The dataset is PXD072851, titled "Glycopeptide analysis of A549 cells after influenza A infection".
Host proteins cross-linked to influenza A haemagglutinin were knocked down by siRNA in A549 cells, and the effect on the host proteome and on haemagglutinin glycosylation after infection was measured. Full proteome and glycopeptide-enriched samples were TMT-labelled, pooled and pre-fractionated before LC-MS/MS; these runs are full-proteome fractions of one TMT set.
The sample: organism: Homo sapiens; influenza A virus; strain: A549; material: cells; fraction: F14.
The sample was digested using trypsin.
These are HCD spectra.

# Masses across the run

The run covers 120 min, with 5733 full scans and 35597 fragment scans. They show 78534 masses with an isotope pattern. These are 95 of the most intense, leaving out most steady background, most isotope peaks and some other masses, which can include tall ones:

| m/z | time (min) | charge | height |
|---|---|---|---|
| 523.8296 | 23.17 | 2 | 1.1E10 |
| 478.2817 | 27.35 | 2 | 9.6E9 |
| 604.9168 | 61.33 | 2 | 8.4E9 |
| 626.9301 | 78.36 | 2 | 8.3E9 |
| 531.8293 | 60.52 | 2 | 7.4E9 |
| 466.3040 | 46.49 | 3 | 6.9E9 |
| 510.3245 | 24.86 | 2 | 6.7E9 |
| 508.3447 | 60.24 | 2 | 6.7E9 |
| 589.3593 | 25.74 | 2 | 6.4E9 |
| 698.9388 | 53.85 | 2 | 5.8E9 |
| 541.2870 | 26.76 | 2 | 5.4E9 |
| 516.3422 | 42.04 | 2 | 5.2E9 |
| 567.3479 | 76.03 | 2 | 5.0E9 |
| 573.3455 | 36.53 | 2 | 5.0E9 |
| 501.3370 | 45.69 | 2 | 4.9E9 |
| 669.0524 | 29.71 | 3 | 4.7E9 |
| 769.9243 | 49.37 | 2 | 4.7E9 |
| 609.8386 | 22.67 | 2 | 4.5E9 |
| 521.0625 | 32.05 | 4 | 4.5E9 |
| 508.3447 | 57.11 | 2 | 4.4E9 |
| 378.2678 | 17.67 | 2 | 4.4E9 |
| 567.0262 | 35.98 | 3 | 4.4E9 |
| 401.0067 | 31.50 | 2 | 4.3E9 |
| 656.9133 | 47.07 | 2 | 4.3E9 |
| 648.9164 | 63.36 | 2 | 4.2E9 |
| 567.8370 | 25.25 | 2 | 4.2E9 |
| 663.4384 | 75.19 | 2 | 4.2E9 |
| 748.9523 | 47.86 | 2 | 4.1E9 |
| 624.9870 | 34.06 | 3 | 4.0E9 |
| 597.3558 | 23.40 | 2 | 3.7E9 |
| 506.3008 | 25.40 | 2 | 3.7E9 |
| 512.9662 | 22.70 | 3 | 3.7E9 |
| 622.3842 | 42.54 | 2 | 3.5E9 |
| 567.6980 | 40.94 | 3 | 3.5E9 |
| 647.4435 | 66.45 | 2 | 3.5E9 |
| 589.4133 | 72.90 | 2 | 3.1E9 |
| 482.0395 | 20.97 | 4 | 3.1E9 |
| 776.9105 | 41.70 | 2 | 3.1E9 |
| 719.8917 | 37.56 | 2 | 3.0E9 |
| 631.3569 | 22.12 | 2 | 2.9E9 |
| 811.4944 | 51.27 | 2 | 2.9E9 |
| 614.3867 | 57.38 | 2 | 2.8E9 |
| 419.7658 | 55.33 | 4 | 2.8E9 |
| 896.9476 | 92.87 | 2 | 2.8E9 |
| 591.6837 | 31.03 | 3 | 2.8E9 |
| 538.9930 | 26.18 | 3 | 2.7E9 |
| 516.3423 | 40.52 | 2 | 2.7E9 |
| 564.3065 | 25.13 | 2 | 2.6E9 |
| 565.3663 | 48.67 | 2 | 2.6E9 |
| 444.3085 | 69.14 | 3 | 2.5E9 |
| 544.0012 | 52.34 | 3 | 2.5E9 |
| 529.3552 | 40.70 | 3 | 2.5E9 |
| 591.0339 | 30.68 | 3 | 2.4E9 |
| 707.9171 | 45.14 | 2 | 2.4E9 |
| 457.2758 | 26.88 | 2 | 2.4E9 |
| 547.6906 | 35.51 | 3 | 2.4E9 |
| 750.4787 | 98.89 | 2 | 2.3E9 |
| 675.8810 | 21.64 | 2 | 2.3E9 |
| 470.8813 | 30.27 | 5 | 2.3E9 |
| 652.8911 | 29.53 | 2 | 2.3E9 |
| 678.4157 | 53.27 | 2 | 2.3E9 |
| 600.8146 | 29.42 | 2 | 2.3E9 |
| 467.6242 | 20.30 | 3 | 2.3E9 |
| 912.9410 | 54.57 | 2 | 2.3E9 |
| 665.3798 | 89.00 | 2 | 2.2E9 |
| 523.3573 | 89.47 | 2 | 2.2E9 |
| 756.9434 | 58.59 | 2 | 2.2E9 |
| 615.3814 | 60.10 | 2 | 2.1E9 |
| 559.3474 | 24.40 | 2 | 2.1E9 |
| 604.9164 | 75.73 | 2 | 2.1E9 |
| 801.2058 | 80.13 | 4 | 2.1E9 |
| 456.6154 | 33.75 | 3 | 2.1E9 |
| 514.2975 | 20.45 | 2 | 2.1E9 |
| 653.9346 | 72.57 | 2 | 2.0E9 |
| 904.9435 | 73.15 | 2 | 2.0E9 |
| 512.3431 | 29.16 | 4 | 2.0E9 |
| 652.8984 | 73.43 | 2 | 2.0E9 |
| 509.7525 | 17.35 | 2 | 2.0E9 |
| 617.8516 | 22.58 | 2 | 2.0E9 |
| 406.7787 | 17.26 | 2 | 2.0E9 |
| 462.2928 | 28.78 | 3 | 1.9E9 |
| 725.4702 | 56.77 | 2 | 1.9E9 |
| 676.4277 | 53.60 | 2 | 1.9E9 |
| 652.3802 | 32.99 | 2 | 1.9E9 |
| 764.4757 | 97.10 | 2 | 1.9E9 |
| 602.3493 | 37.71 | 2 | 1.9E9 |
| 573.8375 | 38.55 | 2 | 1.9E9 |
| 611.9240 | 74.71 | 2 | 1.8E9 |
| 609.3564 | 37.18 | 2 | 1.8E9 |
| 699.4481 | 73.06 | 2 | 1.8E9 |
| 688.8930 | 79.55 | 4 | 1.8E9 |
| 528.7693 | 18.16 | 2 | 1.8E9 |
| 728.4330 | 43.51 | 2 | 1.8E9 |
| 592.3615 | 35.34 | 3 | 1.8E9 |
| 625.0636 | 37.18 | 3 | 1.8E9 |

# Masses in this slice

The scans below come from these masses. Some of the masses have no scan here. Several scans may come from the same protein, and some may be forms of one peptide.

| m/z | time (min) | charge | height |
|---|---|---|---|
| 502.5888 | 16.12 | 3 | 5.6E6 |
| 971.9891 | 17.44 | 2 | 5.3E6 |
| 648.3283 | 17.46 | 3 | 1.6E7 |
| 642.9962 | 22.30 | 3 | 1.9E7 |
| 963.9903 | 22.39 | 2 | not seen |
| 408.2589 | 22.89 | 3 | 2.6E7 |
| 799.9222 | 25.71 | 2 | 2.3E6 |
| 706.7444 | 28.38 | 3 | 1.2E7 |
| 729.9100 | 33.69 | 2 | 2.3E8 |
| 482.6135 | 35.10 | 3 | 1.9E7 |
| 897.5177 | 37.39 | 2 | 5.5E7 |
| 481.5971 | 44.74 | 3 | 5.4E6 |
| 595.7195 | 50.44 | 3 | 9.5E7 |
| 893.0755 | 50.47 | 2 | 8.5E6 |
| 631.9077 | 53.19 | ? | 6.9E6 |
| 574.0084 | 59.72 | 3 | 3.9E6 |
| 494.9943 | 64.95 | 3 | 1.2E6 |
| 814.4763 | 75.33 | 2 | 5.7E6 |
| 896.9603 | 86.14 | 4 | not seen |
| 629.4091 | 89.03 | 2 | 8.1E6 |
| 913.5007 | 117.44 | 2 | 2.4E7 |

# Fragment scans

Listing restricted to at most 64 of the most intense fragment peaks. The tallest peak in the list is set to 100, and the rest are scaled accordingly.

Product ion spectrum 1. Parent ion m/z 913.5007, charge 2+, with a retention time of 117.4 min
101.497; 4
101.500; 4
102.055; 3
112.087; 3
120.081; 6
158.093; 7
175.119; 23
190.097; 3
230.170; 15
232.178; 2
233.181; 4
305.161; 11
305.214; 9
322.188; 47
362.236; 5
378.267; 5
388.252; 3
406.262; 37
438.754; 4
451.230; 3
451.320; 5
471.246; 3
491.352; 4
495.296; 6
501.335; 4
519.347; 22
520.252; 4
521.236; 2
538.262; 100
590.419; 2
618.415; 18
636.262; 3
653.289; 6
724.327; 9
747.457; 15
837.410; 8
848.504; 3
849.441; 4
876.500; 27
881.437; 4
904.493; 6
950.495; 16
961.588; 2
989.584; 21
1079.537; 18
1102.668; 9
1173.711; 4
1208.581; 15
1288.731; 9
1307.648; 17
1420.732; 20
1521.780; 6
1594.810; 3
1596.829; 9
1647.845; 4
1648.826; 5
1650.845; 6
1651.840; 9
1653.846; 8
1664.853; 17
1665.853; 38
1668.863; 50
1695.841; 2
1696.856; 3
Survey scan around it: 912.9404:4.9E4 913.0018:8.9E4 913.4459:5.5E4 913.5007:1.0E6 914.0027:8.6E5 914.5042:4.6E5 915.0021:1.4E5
Suggested sequence: (tmtpro)-TIVEELLADSEFR 0.99
From: Deoxynucleotidyltransferase terminal-interacting protein 2 (DNTTIP2, Q5QJE6)
Assigned peaks: 175.119 is y1; 322.188 is y2; 451.230 is y3; 538.262 is y4; 653.289 is y5; 724.327 is y6; 837.410 is y7; 950.495 is y8; 1079.537 is y9; 1208.581 is y10; 1307.648 is y11; 1420.732 is y12; 406.262 is b1; 519.347 is b2; 618.415 is b3; 747.457 is b4; 876.500 is b5; 989.584 is b6; 1102.668 is b7; 1173.711 is b8; 1288.731 is b9; 158.093 is y1-NH3; 305.161 is y2-NH3; 520.252 is y4-H2O; 521.236 is y4-NH3; 636.262 is y5-NH3; 501.335 is b2-H2O; 378.267 is a1; 491.352 is a2; 590.419 is a3; 848.504 is a5; 961.588 is a6; 904.493 is precursor-H2O++; 471.246 is int(IVEE); 102.055 is imm. E; 112.087 is imm. R-NH3; 120.081 is imm. F; 305.214 is whole tag

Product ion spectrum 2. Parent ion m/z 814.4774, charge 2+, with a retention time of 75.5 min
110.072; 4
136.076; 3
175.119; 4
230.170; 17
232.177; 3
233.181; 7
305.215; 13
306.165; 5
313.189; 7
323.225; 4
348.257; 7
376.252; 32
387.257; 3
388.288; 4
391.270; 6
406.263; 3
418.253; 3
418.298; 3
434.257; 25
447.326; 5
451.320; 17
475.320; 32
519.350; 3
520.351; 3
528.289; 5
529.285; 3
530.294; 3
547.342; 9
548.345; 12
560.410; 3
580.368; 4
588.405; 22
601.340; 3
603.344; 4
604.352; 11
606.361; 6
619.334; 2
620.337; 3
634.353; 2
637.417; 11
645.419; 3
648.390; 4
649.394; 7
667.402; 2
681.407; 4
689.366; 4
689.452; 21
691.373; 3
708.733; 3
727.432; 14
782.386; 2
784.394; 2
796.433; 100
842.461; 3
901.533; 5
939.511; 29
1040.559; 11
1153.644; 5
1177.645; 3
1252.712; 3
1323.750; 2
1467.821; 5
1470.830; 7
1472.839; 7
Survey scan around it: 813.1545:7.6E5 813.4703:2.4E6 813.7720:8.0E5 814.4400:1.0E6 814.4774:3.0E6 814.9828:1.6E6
Suggested sequence: (tmtpro)-AVITPDFEK(tmtpro) 0.90
From: Deoxynucleotidyltransferase terminal-interacting protein 2 (DNTTIP2, Q5QJE6)
Assigned peaks: 451.320 is y1; 580.368 is y2; 727.432 is y3; 842.461 is y4; 939.511 is y5; 1040.559 is y6; 1153.644 is y7; 1252.712 is y8; 376.252 is b1; 475.320 is b2; 588.405 is b3; 689.452 is b4; 901.533 is b6; 1177.645 is b8; 348.257 is a1; 447.326 is a2; 560.410 is a3; 305.215 is whole tag

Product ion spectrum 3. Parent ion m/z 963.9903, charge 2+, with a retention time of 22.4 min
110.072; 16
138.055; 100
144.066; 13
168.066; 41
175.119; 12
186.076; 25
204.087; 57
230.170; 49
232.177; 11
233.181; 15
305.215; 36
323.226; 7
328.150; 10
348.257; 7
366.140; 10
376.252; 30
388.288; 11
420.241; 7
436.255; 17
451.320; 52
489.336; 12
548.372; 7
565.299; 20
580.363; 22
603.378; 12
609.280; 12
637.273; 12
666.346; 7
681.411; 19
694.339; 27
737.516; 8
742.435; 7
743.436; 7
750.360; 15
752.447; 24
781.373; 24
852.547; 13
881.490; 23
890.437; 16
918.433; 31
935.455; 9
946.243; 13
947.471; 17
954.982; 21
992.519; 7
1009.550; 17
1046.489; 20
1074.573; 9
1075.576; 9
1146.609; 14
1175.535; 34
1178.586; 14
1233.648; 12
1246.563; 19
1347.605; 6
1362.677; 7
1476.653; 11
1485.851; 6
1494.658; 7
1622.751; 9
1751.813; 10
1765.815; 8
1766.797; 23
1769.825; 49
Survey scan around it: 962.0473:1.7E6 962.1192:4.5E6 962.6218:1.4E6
Suggested sequence: (tmtpro)-MEESHQEATEK(tmtpro) 0.99
From: Non-structural maintenance of chromosomes element 4 homolog A (NSMCE4A, Q9NXX6)
Assigned peaks: 451.320 is y1; 580.363 is y2; 681.411 is y3; 752.447 is y4; 881.490 is y5; 1009.550 is y6; 1146.609 is y7; 1233.648 is y8; 1362.677 is y9; 436.255 is b1; 565.299 is b2; 694.339 is b3; 781.373 is b4; 918.433 is b5; 1046.489 is b6; 1175.535 is b7; 1246.563 is b8; 1476.653 is b10; 992.519 is y6-NH3; 666.346 is a3; 890.437 is a5; 954.982 is precursor-H2O++; 110.072 is imm. H; 305.215 is whole tag

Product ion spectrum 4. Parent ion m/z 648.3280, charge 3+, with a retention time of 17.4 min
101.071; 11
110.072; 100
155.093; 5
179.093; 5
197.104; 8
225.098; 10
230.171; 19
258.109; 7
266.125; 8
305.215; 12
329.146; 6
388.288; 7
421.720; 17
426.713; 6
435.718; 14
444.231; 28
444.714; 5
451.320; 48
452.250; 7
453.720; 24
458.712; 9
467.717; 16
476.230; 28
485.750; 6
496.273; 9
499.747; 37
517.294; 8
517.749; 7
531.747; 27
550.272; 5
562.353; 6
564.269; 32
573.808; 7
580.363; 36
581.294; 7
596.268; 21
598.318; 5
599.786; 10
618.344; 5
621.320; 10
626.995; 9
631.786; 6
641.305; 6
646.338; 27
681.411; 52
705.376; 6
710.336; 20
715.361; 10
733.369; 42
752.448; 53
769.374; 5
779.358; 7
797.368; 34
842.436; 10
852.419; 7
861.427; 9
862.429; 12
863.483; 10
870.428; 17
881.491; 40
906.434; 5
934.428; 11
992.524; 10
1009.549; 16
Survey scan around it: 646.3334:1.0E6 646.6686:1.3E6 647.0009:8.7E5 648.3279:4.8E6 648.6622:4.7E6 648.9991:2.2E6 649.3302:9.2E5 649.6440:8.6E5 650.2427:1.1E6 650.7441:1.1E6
Against scan 3, the neutral mass is about 16.00 Da heavier. Recurring here: scan 3's y1, y2, y3, y4, y5 and y6. Shifted by that mass: that scan's b1 to 452.250, b2 to 581.294, b3 to 710.336, b4 to 797.368, b5 to 934.428.
Suggested sequence: (tmtpro)-M(ox)EESHQEATEK(tmtpro) 0.99
From: Non-structural maintenance of chromosomes element 4 homolog A (NSMCE4A, Q9NXX6)
Assigned peaks: 451.320 is y1; 580.363 is y2; 681.411 is y3; 752.448 is y4; 881.491 is y5; 1009.549 is y6; 573.808 is y7++; 452.250 is b1; 581.294 is b2; 710.336 is b3; 797.368 is b4; 934.428 is b5; 467.717 is b5++; 531.747 is b6++; 596.268 is b7++; 631.786 is b8++; 562.353 is y2-H2O; 863.483 is y5-H2O; 992.524 is y6-NH3; 496.273 is y6-H2O++; 517.294 is b2-CH4SO; 646.338 is b3-CH4SO; 733.369 is b4-CH4SO; 779.358 is b4-H2O; 870.428 is b5-CH4SO; 458.712 is b5-H2O++; 769.374 is a4; 906.434 is a5; 626.995 is precursor-CH4SO+++; 197.104 is int(SH-CO); 225.098 is int(SH); 258.109 is int(QE); 266.125 is int(HQ); 329.146 is int(QEA); 101.071 is imm. Q; 110.072 is imm. H; 305.215 is whole tag

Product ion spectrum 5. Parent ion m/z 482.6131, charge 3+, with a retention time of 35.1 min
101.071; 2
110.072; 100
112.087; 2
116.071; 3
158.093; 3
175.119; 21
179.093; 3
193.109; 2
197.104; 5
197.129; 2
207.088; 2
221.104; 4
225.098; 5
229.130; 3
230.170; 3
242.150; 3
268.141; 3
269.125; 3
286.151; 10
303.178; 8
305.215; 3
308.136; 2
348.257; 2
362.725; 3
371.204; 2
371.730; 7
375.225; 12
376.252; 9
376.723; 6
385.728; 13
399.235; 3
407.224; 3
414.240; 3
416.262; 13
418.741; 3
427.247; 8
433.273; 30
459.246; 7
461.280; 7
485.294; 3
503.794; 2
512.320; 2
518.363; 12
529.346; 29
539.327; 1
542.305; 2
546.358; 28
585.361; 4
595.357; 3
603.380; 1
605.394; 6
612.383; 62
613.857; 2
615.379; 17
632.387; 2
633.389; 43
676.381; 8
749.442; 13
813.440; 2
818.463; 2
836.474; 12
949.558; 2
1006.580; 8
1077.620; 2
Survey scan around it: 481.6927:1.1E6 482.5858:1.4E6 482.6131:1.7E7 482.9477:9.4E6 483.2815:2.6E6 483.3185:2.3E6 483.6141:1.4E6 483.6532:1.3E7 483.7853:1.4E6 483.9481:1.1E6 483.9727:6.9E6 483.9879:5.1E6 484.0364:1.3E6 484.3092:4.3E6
Suggested sequence: (tmtpro)-AGLSHM(ox)LIQR 0.99
From: Alpha-mannosidase 2 (MAN2A1, Q16706)
Assigned peaks: 175.119 is y1; 303.178 is y2; 416.262 is y3; 529.346 is y4; 676.381 is y5; 813.440 is y6; 407.224 is y6++; 376.252 is b1; 433.273 is b2; 546.358 is b3; 633.389 is b4; 385.728 is b5++; 459.246 is b6++; 158.093 is y1-NH3; 286.151 is y2-NH3; 399.235 is y3-NH3; 512.320 is y4-NH3; 612.383 is y5-CH4SO; 749.442 is y6-CH4SO; 375.225 is y6-CH4SO++; 836.474 is y7-CH4SO; 949.558 is y8-CH4SO; 1006.580 is y9-CH4SO; 615.379 is b4-H2O; 376.723 is b5-H2O++; 348.257 is a1; 518.363 is a3; 605.394 is a4; 461.280 is precursor-CH4SO+++; 197.104 is int(SH-CO); 207.088 is int(SH-H2O); 225.098 is int(SH); 242.150 is int(IQ); 101.071 is imm. Q; 110.072 is imm. H; 112.087 is imm. R-NH3; 305.215 is whole tag

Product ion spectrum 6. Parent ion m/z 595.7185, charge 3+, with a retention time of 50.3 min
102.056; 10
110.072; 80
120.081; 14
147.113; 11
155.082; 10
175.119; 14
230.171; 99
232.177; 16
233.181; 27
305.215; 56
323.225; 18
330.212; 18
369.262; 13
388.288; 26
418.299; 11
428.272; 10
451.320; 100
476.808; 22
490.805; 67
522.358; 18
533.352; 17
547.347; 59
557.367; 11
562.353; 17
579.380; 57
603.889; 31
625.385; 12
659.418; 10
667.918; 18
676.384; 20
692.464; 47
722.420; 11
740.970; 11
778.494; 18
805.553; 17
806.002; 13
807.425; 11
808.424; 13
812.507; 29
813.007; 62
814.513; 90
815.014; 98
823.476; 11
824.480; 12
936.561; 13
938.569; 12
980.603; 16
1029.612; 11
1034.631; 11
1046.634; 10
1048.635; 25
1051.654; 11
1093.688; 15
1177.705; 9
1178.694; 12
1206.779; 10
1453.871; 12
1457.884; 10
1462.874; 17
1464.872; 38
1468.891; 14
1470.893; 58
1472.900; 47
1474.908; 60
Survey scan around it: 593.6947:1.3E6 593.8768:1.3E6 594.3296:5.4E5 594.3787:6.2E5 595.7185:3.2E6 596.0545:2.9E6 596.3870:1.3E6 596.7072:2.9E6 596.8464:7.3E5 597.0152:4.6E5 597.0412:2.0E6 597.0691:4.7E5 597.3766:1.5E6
Suggested sequence: (tmtpro)-K(tmtpro)NELLQK(tmtpro) 0.99
From: Deoxynucleotidyltransferase terminal-interacting protein 2 (DNTTIP2, Q5QJE6) (or a close relative)
Assigned peaks: 451.320 is y1; 579.380 is y2; 692.464 is y3; 805.553 is y4; 1048.635 is y6; 369.262 is b1++; 980.603 is b3; 490.805 is b3++; 1093.688 is b4; 547.347 is b4++; 1206.779 is b5; 603.889 is b5++; 667.918 is b6++; 562.353 is y2-NH3; 102.056 is imm. E; 305.215 is whole tag

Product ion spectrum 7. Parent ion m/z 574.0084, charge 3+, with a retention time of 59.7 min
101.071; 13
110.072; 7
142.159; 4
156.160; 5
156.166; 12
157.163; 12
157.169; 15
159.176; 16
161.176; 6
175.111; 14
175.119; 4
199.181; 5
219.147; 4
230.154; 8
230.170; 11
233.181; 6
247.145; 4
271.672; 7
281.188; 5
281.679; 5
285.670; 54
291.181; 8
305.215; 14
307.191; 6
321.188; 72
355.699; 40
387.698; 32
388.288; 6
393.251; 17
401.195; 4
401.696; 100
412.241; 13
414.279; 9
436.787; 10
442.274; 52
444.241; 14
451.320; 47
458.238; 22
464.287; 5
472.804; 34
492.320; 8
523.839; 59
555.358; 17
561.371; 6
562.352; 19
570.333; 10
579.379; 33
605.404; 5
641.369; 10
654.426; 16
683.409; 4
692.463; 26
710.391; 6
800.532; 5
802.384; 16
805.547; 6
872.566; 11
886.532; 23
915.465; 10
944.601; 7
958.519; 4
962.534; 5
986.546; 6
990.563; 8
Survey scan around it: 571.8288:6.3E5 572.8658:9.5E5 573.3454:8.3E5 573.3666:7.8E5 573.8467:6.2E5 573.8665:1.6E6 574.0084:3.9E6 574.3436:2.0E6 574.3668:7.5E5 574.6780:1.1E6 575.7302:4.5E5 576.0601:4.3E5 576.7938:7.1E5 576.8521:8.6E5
Suggested sequence: no peptide assigned

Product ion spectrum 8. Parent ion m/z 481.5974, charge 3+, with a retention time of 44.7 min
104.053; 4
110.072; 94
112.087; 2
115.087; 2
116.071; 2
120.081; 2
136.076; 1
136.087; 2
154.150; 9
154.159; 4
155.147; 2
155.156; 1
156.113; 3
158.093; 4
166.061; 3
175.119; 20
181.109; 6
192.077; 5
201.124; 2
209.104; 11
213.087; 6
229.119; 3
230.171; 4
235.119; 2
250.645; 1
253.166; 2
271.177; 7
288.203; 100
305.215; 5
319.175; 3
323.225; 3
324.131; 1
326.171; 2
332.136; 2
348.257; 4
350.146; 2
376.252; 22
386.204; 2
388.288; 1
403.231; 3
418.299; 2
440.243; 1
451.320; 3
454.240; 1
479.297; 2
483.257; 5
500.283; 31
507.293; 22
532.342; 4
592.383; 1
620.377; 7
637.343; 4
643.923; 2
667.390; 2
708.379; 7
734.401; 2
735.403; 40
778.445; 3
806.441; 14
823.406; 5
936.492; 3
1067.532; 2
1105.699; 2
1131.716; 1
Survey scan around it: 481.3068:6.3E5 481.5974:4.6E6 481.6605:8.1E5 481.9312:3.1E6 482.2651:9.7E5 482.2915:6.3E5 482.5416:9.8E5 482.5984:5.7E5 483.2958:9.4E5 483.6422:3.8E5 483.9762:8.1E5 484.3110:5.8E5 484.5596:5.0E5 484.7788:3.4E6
Suggested sequence: (tmtpro)-AMLDAHPDIR 0.99
From: Protein-tyrosine sulfotransferase 1 (TPST1, O60507)
Assigned peaks: 175.119 is y1; 288.203 is y2; 403.231 is y3; 500.283 is y4; 250.645 is y4++; 637.343 is y5; 319.175 is y5++; 708.379 is y6; 823.406 is y7; 936.492 is y8; 1067.532 is y9; 376.252 is b1; 507.293 is b2; 620.377 is b3; 735.403 is b4; 806.441 is b5; 158.093 is y1-NH3; 271.177 is y2-NH3; 386.204 is y3-NH3; 483.257 is y4-NH3; 348.257 is a1; 479.297 is a2; 592.383 is a3; 778.445 is a5; 181.109 is int(AH-CO); 201.124 is int(LD-CO); 209.104 is int(AH); 213.087 is int(PD); 229.119 is int(LD); 235.119 is int(HP); 324.131 is int(DAH); 326.171 is int(PDI); 350.146 is int(HPD); 104.053 is imm. M; 110.072 is imm. H; 112.087 is imm. R-NH3; 305.215 is whole tag

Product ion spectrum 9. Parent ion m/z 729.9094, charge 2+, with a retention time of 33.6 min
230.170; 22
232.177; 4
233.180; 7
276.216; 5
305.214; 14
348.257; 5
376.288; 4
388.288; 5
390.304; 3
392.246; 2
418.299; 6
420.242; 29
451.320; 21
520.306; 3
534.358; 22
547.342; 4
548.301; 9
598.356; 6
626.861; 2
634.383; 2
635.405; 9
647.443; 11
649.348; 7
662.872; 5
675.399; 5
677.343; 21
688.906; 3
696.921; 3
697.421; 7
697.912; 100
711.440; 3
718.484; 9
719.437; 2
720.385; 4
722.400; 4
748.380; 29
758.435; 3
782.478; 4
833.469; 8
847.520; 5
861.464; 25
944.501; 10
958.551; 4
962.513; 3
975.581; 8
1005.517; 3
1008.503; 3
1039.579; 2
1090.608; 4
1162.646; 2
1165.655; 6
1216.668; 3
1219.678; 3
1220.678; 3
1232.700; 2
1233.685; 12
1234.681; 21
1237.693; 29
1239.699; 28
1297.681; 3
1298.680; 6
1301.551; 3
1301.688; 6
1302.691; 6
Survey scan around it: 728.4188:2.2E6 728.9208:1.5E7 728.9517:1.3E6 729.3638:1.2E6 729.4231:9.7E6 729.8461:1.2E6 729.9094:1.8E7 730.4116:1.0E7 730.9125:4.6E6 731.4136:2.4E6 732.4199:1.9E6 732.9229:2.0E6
Suggested sequence: (tmtpro)-DQEALM(ox)K(tmtpro) 0.99
From: Myb-binding protein 1A (MYBBP1A, Q9BQG0)
Assigned peaks: 451.320 is y1; 598.356 is y2; 711.440 is y3; 782.478 is y4; 1039.579 is y6; 420.242 is b1; 548.301 is b2; 677.343 is b3; 748.380 is b4; 861.464 is b5; 1008.503 is b6; 534.358 is y2-CH4SO; 647.443 is y3-CH4SO; 718.484 is y4-CH4SO; 847.520 is y5-CH4SO; 975.581 is y6-CH4SO; 944.501 is b6-CH4SO; 392.246 is a1; 520.306 is a2; 649.348 is a3; 720.385 is a4; 833.469 is a5; 697.912 is precursor-CH4SO++; 305.214 is whole tag

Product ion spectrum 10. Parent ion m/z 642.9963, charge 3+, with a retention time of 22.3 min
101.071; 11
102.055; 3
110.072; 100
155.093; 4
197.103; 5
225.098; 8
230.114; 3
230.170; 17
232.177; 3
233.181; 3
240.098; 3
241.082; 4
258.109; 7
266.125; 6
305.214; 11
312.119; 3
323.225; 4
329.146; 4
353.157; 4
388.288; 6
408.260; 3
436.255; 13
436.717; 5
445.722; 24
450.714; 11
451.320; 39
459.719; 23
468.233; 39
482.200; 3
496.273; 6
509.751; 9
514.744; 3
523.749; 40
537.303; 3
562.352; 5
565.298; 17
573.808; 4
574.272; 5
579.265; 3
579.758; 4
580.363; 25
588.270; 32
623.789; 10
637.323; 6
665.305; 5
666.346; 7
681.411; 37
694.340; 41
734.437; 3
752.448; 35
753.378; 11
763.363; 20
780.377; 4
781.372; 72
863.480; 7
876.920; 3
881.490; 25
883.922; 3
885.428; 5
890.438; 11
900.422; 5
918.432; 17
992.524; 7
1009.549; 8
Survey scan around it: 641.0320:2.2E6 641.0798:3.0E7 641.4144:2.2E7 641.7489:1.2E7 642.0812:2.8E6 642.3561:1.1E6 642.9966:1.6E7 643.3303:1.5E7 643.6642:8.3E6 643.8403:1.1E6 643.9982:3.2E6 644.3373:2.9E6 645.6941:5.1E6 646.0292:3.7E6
The same neutral mass as scan 3, at another charge and at about the same time. Shared peaks include scan 3's b4, b5, y1, y2, y3, y4, y5 and y6.
Suggested sequence: (tmtpro)-MEESHQEATEK(tmtpro) 0.99
From: Non-structural maintenance of chromosomes element 4 homolog A (NSMCE4A, Q9NXX6)
Assigned peaks: 451.320 is y1; 580.363 is y2; 681.411 is y3; 752.448 is y4; 881.490 is y5; 1009.549 is y6; 573.808 is y7++; 436.255 is b1; 565.298 is b2; 694.340 is b3; 781.372 is b4; 918.432 is b5; 459.719 is b5++; 523.749 is b6++; 588.270 is b7++; 623.789 is b8++; 562.352 is y2-H2O; 734.437 is y4-H2O; 863.480 is y5-H2O; 992.524 is y6-NH3; 496.273 is y6-H2O++; 763.363 is b4-H2O; 900.422 is b5-H2O; 450.714 is b5-H2O++; 514.744 is b6-H2O++; 579.265 is b7-H2O++; 579.758 is b7-NH3++; 665.305 is b9-H2O++; 408.260 is a1; 537.303 is a2; 666.346 is a3; 753.378 is a4; 890.438 is a5; 637.323 is precursor-NH3+++; 197.103 is int(SH-CO); 225.098 is int(SH); 230.114 is int(QE-CO); 240.098 is int(QE-H2O); 258.109 is int(QE); 266.125 is int(HQ); 329.146 is int(QEA); 353.157 is int(SHQ); 482.200 is int(ESHQ); 101.071 is imm. Q; 102.055 is imm. E; 110.072 is imm. H; 305.214 is whole tag

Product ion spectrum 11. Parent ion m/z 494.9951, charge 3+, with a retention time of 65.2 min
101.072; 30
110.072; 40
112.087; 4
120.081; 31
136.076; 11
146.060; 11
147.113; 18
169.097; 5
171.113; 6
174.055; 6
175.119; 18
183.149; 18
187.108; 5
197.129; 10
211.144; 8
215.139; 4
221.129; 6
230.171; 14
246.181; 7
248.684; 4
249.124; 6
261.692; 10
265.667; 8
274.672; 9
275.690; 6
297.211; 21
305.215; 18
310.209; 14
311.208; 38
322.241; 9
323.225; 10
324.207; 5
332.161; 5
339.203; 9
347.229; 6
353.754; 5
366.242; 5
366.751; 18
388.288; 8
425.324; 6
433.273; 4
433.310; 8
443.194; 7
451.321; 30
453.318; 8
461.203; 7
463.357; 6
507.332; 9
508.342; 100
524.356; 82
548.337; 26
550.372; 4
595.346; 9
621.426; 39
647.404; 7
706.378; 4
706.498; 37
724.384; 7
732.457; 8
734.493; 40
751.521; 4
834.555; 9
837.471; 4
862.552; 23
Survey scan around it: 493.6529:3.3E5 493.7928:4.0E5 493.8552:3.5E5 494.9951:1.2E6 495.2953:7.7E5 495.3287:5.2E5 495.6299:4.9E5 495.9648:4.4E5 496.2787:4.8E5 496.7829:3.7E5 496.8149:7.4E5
Suggested sequence: unknown

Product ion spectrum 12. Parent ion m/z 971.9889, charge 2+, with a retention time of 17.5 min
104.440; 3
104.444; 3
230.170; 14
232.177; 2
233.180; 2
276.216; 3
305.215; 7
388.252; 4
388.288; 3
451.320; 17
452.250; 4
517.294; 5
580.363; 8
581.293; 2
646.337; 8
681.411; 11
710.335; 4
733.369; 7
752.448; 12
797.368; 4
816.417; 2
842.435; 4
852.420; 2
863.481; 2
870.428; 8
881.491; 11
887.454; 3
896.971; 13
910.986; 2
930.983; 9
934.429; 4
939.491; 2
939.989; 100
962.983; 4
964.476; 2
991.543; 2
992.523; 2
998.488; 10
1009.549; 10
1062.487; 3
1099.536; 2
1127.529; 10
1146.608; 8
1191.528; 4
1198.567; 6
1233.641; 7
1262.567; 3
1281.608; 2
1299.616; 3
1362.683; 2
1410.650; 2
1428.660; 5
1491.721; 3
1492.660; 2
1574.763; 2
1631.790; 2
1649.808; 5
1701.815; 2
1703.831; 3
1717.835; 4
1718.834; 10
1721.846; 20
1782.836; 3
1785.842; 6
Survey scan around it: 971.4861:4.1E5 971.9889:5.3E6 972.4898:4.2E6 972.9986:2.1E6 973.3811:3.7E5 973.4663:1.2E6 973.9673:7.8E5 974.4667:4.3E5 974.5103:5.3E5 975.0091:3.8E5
The same neutral mass as scan 4, at another charge and at about the same time. Shared peaks include that scan's b4, b5, y1, y2, y3, y4, y5 and y6.
Suggested sequence: (tmtpro)-M(ox)EESHQEATEK(tmtpro) 0.99
From: Non-structural maintenance of chromosomes element 4 homolog A (NSMCE4A, Q9NXX6)
Assigned peaks: 451.320 is y1; 580.363 is y2; 681.411 is y3; 752.448 is y4; 881.491 is y5; 1009.549 is y6; 1146.608 is y7; 1233.641 is y8; 1362.683 is y9; 1491.721 is y10; 452.250 is b1; 581.293 is b2; 710.335 is b3; 797.368 is b4; 934.429 is b5; 1062.487 is b6; 1191.528 is b7; 1262.567 is b8; 1492.660 is b10; 863.481 is y5-H2O; 991.543 is y6-H2O; 992.523 is y6-NH3; 517.294 is b2-CH4SO; 646.337 is b3-CH4SO; 733.369 is b4-CH4SO; 870.428 is b5-CH4SO; 998.488 is b6-CH4SO; 1127.529 is b7-CH4SO; 1198.567 is b8-CH4SO; 1299.616 is b9-CH4SO; 1428.660 is b10-CH4SO; 939.989 is precursor-CH4SO++; 962.983 is precursor-H2O++; 305.215 is whole tag

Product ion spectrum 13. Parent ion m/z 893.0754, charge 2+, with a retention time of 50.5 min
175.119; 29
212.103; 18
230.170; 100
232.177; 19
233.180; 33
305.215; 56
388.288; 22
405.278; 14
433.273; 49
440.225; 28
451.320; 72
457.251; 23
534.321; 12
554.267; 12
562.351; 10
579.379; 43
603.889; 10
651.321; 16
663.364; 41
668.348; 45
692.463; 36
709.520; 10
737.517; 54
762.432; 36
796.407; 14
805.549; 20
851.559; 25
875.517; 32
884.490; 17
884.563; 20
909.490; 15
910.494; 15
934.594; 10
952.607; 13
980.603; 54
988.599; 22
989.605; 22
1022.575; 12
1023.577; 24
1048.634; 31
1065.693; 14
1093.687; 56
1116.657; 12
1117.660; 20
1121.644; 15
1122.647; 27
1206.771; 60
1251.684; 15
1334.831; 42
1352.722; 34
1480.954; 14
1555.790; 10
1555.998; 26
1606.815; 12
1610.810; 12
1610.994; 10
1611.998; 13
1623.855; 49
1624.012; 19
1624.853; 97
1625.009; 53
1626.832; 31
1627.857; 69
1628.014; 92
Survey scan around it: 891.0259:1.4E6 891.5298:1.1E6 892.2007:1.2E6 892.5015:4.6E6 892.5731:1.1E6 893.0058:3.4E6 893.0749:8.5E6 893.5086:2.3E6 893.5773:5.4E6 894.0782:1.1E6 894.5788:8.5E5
The same neutral mass as scan 6, at another charge and at about the same time. Recurring here: that scan's b4, b5, b5++, y1, y2, y3, y4 and y6.
Suggested sequence: (tmtpro)-K(tmtpro)NELLQK(tmtpro) 0.99
From: Deoxynucleotidyltransferase terminal-interacting protein 2 (DNTTIP2, Q5QJE6) (or a close relative)
Assigned peaks: 451.320 is y1; 579.379 is y2; 692.463 is y3; 805.549 is y4; 934.594 is y5; 1048.634 is y6; 737.517 is b1; 851.559 is b2; 980.603 is b3; 1093.687 is b4; 1206.771 is b5; 603.889 is b5++; 1334.831 is b6; 562.351 is y2-NH3; 709.520 is a1; 952.607 is a3; 1065.693 is a4; 884.563 is precursor-NH3++; 305.215 is whole tag
Likely co-fragmented peptide: (tmtpro)-QTEVLLQPNPNAR (2+), giving 175.119 is y1; 457.251 is y4; 534.321 is b2; 663.364 is b3; 668.348 is y6; 762.432 is b4; 796.407 is y7; 875.517 is b5; 909.490 is y8; 988.599 is b6; 1022.575 is y9; 1116.657 is b7; 1121.644 is y10

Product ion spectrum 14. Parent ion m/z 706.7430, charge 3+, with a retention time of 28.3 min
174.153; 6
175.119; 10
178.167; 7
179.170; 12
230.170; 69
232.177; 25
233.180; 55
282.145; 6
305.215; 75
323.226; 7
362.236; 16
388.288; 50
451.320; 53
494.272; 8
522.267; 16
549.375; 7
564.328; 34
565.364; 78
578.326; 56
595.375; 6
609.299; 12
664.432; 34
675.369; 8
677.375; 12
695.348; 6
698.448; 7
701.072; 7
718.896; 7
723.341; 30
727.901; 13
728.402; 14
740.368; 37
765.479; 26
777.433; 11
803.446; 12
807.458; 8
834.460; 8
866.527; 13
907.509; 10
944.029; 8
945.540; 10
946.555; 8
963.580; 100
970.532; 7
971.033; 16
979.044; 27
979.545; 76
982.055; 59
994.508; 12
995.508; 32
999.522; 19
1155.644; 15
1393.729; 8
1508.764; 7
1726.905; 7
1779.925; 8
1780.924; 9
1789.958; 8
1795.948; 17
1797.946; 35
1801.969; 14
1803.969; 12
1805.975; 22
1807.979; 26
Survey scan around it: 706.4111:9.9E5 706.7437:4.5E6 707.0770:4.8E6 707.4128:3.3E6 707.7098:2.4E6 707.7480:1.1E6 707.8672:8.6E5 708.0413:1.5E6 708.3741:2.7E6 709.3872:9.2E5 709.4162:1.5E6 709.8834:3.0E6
Suggested sequence: (tmtpro)-GC(cam)SNK(tmtpro)PTTVNK(tmtpro) 0.99
From: Protein NEDD1 (NEDD1, Q8NHV4)
Assigned peaks: 451.320 is y1; 565.364 is y2; 664.432 is y3; 765.479 is y4; 866.527 is y5; 963.580 is y6; 698.448 is y7++; 362.236 is b1; 522.267 is b2; 609.299 is b3; 723.341 is b4; 1155.644 is b5; 578.326 is b5++; 677.375 is b7++; 727.901 is b8++; 777.433 is b9++; 834.460 is b10++; 946.555 is y6-NH3; 718.896 is b8-H2O++; 494.272 is a2; 695.348 is a4; 701.072 is precursor-NH3+++; 305.215 is whole tag; 728.402 is b8++ M+1

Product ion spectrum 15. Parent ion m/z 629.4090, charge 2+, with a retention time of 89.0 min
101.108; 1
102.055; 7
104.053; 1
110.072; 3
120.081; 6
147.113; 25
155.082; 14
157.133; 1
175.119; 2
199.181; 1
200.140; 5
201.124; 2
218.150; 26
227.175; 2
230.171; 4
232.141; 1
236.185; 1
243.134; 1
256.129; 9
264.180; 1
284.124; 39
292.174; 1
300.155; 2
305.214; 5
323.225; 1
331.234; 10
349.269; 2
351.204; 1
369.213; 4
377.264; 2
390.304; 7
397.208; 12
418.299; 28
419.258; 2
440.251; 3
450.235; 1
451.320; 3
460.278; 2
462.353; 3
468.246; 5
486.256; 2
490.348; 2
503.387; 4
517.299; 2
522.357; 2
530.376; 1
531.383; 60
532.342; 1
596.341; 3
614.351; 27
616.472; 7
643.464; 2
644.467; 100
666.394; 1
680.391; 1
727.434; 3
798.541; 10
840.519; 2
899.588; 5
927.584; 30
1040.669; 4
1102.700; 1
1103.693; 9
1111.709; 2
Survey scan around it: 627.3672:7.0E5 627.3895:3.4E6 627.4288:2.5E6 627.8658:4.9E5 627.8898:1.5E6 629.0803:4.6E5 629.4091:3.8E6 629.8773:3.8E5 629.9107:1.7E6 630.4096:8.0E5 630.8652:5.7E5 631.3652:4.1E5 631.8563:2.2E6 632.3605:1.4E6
Suggested sequence: (tmtpro)-LLIPRWR 0.45
From: Putative uncharacterized protein encoded by LINC00479 (LINC00479, Q96M42), if the peptide is right
Assigned peaks: 175.119 is y1; 517.299 is y3; 614.351 is y4; 727.434 is y5; 840.519 is y6; 418.299 is b1; 531.383 is b2; 644.467 is b3; 596.341 is y4-H2O; 390.304 is a1; 503.387 is a2; 616.472 is a3; 199.181 is int(LI-CO); 227.175 is int(LI); 305.214 is whole tag

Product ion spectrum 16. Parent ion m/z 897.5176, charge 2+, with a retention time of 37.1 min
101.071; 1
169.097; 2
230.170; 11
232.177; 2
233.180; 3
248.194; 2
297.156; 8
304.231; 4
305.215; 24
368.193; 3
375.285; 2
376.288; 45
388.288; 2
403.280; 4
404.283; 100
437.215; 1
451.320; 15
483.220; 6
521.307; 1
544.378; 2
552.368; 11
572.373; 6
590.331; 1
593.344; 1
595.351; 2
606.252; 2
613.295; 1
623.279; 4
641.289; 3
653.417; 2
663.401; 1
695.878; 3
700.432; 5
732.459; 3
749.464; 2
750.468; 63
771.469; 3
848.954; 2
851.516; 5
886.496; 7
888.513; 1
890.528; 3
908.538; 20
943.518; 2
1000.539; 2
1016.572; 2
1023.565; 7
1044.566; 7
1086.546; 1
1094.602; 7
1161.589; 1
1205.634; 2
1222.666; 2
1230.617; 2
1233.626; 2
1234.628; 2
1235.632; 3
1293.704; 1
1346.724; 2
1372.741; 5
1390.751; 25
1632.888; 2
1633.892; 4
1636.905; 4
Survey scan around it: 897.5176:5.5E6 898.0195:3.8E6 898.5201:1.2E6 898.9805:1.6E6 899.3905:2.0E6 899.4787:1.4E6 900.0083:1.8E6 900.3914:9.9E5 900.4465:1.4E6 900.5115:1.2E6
Suggested sequence: (tmtpro)-VPAQAN(deam)GTPTTK(tmtpro) 0.99
From: Myb-binding protein 1A (MYBBP1A, Q9BQG0)
Assigned peaks: 451.320 is y1; 552.368 is y2; 653.417 is y3; 750.468 is y4; 851.516 is y5; 908.538 is y6; 1023.565 is y7; 1094.602 is y8; 1222.666 is y9; 1293.704 is y10; 1390.751 is y11; 695.878 is y11++; 404.283 is b1; 572.373 is b3; 700.432 is b4; 771.469 is b5; 886.496 is b6; 943.518 is b7; 1044.566 is b8; 732.459 is y4-H2O; 890.528 is y6-H2O; 1205.634 is y9-NH3; 1372.741 is y11-H2O; 376.288 is a1; 544.378 is a3; 1016.572 is a8; 888.513 is precursor-H2O++; 169.097 is int(PA); 297.156 is int(PAQ); 368.193 is int(PAQA); 483.220 is int(PAQAN(deam)); 101.071 is imm. Q; 305.215 is whole tag

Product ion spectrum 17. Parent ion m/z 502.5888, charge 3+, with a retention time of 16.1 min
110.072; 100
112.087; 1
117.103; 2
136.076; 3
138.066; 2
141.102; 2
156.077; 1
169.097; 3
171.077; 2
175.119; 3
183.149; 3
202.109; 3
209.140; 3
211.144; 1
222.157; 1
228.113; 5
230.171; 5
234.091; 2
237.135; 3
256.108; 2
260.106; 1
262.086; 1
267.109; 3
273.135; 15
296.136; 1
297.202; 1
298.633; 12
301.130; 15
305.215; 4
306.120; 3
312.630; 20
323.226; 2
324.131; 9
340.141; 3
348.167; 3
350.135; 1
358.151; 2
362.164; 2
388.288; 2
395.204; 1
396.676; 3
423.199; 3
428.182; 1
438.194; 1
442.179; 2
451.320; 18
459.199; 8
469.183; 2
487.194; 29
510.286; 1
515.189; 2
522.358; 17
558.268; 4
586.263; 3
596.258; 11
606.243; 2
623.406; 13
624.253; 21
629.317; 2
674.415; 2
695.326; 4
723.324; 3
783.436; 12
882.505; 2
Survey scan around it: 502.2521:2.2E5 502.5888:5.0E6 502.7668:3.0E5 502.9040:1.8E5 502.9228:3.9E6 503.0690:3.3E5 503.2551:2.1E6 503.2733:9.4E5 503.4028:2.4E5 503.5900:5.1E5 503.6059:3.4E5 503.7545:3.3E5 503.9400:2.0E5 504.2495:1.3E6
Suggested sequence: HYGEHVC(cam)TAK(tmtpro) 0.99
From: Myb-binding protein 1A (MYBBP1A, Q9BQG0)
Assigned peaks: 451.320 is y1; 522.358 is y2; 623.406 is y3; 783.436 is y4; 882.505 is y5; 510.286 is y6++; 301.130 is b2; 358.151 is b3; 487.194 is b4; 624.253 is b5; 312.630 is b5++; 723.324 is b6; 362.164 is b6++; 442.179 is b7++; 340.141 is b3-H2O; 469.183 is b4-H2O; 606.243 is b5-H2O; 273.135 is a2; 459.199 is a4; 596.258 is a5; 695.326 is a6; 209.140 is int(HV-CO); 234.091 is int(C(cam)T-CO); 237.135 is int(HV); 260.106 is int(VC(cam)); 262.086 is int(C(cam)T); 267.109 is int(EH); 306.120 is int(GEH-H2O); 324.131 is int(GEH); 350.135 is int(YGE); 423.199 is int(GEHV); 110.072 is imm. H; 136.076 is imm. Y; 305.215 is whole tag

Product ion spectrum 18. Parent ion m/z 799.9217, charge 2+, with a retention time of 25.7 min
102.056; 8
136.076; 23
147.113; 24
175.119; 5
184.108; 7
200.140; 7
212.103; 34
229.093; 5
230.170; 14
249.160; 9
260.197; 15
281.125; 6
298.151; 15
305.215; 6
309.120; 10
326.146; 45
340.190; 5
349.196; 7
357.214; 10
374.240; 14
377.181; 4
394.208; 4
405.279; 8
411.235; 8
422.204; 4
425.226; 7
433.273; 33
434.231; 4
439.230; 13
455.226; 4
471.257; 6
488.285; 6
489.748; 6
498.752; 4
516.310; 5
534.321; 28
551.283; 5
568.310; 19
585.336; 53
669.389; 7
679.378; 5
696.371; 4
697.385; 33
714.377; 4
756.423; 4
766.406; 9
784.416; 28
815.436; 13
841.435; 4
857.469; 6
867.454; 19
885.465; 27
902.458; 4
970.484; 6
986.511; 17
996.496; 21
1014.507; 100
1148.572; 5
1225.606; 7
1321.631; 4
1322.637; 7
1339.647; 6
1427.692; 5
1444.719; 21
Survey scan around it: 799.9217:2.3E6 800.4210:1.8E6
Suggested sequence: no reliable match

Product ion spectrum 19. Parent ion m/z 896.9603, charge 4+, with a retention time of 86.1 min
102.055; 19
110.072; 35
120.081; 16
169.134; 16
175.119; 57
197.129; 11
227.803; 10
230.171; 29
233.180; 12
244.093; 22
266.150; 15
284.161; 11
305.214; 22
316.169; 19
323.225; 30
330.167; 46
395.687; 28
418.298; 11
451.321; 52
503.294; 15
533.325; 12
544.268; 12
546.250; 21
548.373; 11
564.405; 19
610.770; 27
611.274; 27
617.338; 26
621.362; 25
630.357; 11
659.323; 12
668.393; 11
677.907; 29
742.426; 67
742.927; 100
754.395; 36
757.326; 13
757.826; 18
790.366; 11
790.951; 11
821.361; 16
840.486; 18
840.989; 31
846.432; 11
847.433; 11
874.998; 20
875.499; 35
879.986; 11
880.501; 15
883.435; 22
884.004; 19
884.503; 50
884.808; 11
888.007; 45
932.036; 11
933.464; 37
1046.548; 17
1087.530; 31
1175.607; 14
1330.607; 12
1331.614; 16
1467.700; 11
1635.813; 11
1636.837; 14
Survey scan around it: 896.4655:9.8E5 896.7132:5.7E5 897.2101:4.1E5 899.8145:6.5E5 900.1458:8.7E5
Suggested sequence: (tmtpro)-LDQDRLPVIEPVSINEENEGFEHNTQVR as its M+3 isotope 0.50 or (tmtpro)-LDQDRLPVIEPVSIN(deam)EENEGFEHNTQVR as its M+2 isotope 0.35 or (tmtpro)-LDQDRLPVIEPVSINEEN(deam)EGFEHNTQVR as its M+2 isotope 0.10
The extra dalton could be deamidation or an isotope peak.
From: Non-structural maintenance of chromosomes element 4 homolog A (NSMCE4A, Q9NXX6)
Assigned peaks, assuming the first: 175.119 is y1; 503.294 is y4; 617.338 is y5; 754.395 is y6; 883.435 is y7; 1087.530 is y9; 544.268 is y9++; 1330.607 is y11; 418.298 is b1; 533.325 is b2; 621.362 is b8++; 677.907 is b9++; 742.426 is b10++; 790.951 is b11++; 840.486 is b12++; 884.004 is b13++; 874.998 is b13-H2O++; 932.036 is b14-NH3++; 266.150 is int(PVS-H2O); 284.161 is int(PVS); 102.055 is imm. E; 110.072 is imm. H; 120.081 is imm. F; 305.214 is whole tag; 742.927 is b10++ M+1; 840.989 is b12++ M+1; 875.499 is b13-H2O++ M+1; 884.503 is b13++ M+1; 1331.614 is y11 M+1

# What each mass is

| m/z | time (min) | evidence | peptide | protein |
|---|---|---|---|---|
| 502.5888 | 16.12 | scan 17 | HYGEHVC(cam)TAK(tmtpro) | MYBBP1A |
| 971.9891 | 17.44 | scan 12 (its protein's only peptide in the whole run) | (tmtpro)-M(ox)EESHQEATEK(tmtpro) | NSMCE4A (rests on one peptide) |
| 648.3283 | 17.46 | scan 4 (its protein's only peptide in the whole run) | (tmtpro)-M(ox)EESHQEATEK(tmtpro) | NSMCE4A (rests on one peptide) |
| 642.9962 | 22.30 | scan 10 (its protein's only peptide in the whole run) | (tmtpro)-MEESHQEATEK(tmtpro) | NSMCE4A (rests on one peptide) |
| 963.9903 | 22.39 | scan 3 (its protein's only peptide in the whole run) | (tmtpro)-MEESHQEATEK(tmtpro) | NSMCE4A (rests on one peptide) |
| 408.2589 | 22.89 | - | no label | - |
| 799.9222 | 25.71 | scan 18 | no label | - |
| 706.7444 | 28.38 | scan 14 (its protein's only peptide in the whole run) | (tmtpro)-GC(cam)SNK(tmtpro)PTTVNK(tmtpro) | NEDD1 (rests on one peptide) |
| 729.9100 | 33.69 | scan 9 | (tmtpro)-DQEALM(ox)K(tmtpro) | MYBBP1A |
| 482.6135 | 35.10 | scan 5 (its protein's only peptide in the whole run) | (tmtpro)-AGLSHM(ox)LIQR | MAN2A1 (rests on one peptide) |
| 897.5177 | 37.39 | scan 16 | (tmtpro)-VPAQAN(deam)GTPTTK(tmtpro) | MYBBP1A |
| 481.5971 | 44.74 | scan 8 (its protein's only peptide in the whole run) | (tmtpro)-AMLDAHPDIR | TPST1 (rests on one peptide) |
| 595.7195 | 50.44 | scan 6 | (tmtpro)-K(tmtpro)NELLQK(tmtpro) | DNTTIP2 (or a close relative) |
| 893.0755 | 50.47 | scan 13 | (tmtpro)-K(tmtpro)NELLQK(tmtpro) | DNTTIP2 (or a close relative) |
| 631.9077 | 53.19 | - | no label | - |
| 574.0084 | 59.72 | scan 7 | no label | - |
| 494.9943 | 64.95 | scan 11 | no label | - |
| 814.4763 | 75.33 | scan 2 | (tmtpro)-AVITPDFEK(tmtpro) | DNTTIP2 |
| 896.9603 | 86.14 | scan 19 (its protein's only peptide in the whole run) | (tmtpro)-LDQDRLPVIEPVSINEENEGFEHNTQVR as its M+3 isotope (uncertain) | NSMCE4A (rests on one peptide) |
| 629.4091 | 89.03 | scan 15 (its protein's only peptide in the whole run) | (tmtpro)-LLIPRWR (only a guess) | LINC00479, if the peptide is right (rests on one peptide) |
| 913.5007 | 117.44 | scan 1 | (tmtpro)-TIVEELLADSEFR | DNTTIP2 |

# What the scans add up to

- Scans 1, 2, 6 and 13: 3 peptides of Deoxynucleotidyltransferase terminal-interacting protein 2 (DNTTIP2, Q5QJE6). These scans cover residues 600-615 and 713-725 of its 756 residues. 1 of the peptides could also come from a close relative.
- Scans 3, 4, 10, 12 and 19: 2 peptides of Non-structural maintenance of chromosomes element 4 homolog A (NSMCE4A, Q9NXX6). These scans cover residues 255-265 and 321-348 of its 385 residues.
- Scans 9, 16 and 17: 3 peptides of Myb-binding protein 1A (MYBBP1A, Q9BQG0). These scans cover residues 152-158, 332-341 and 1220-1231 of its 1328 residues.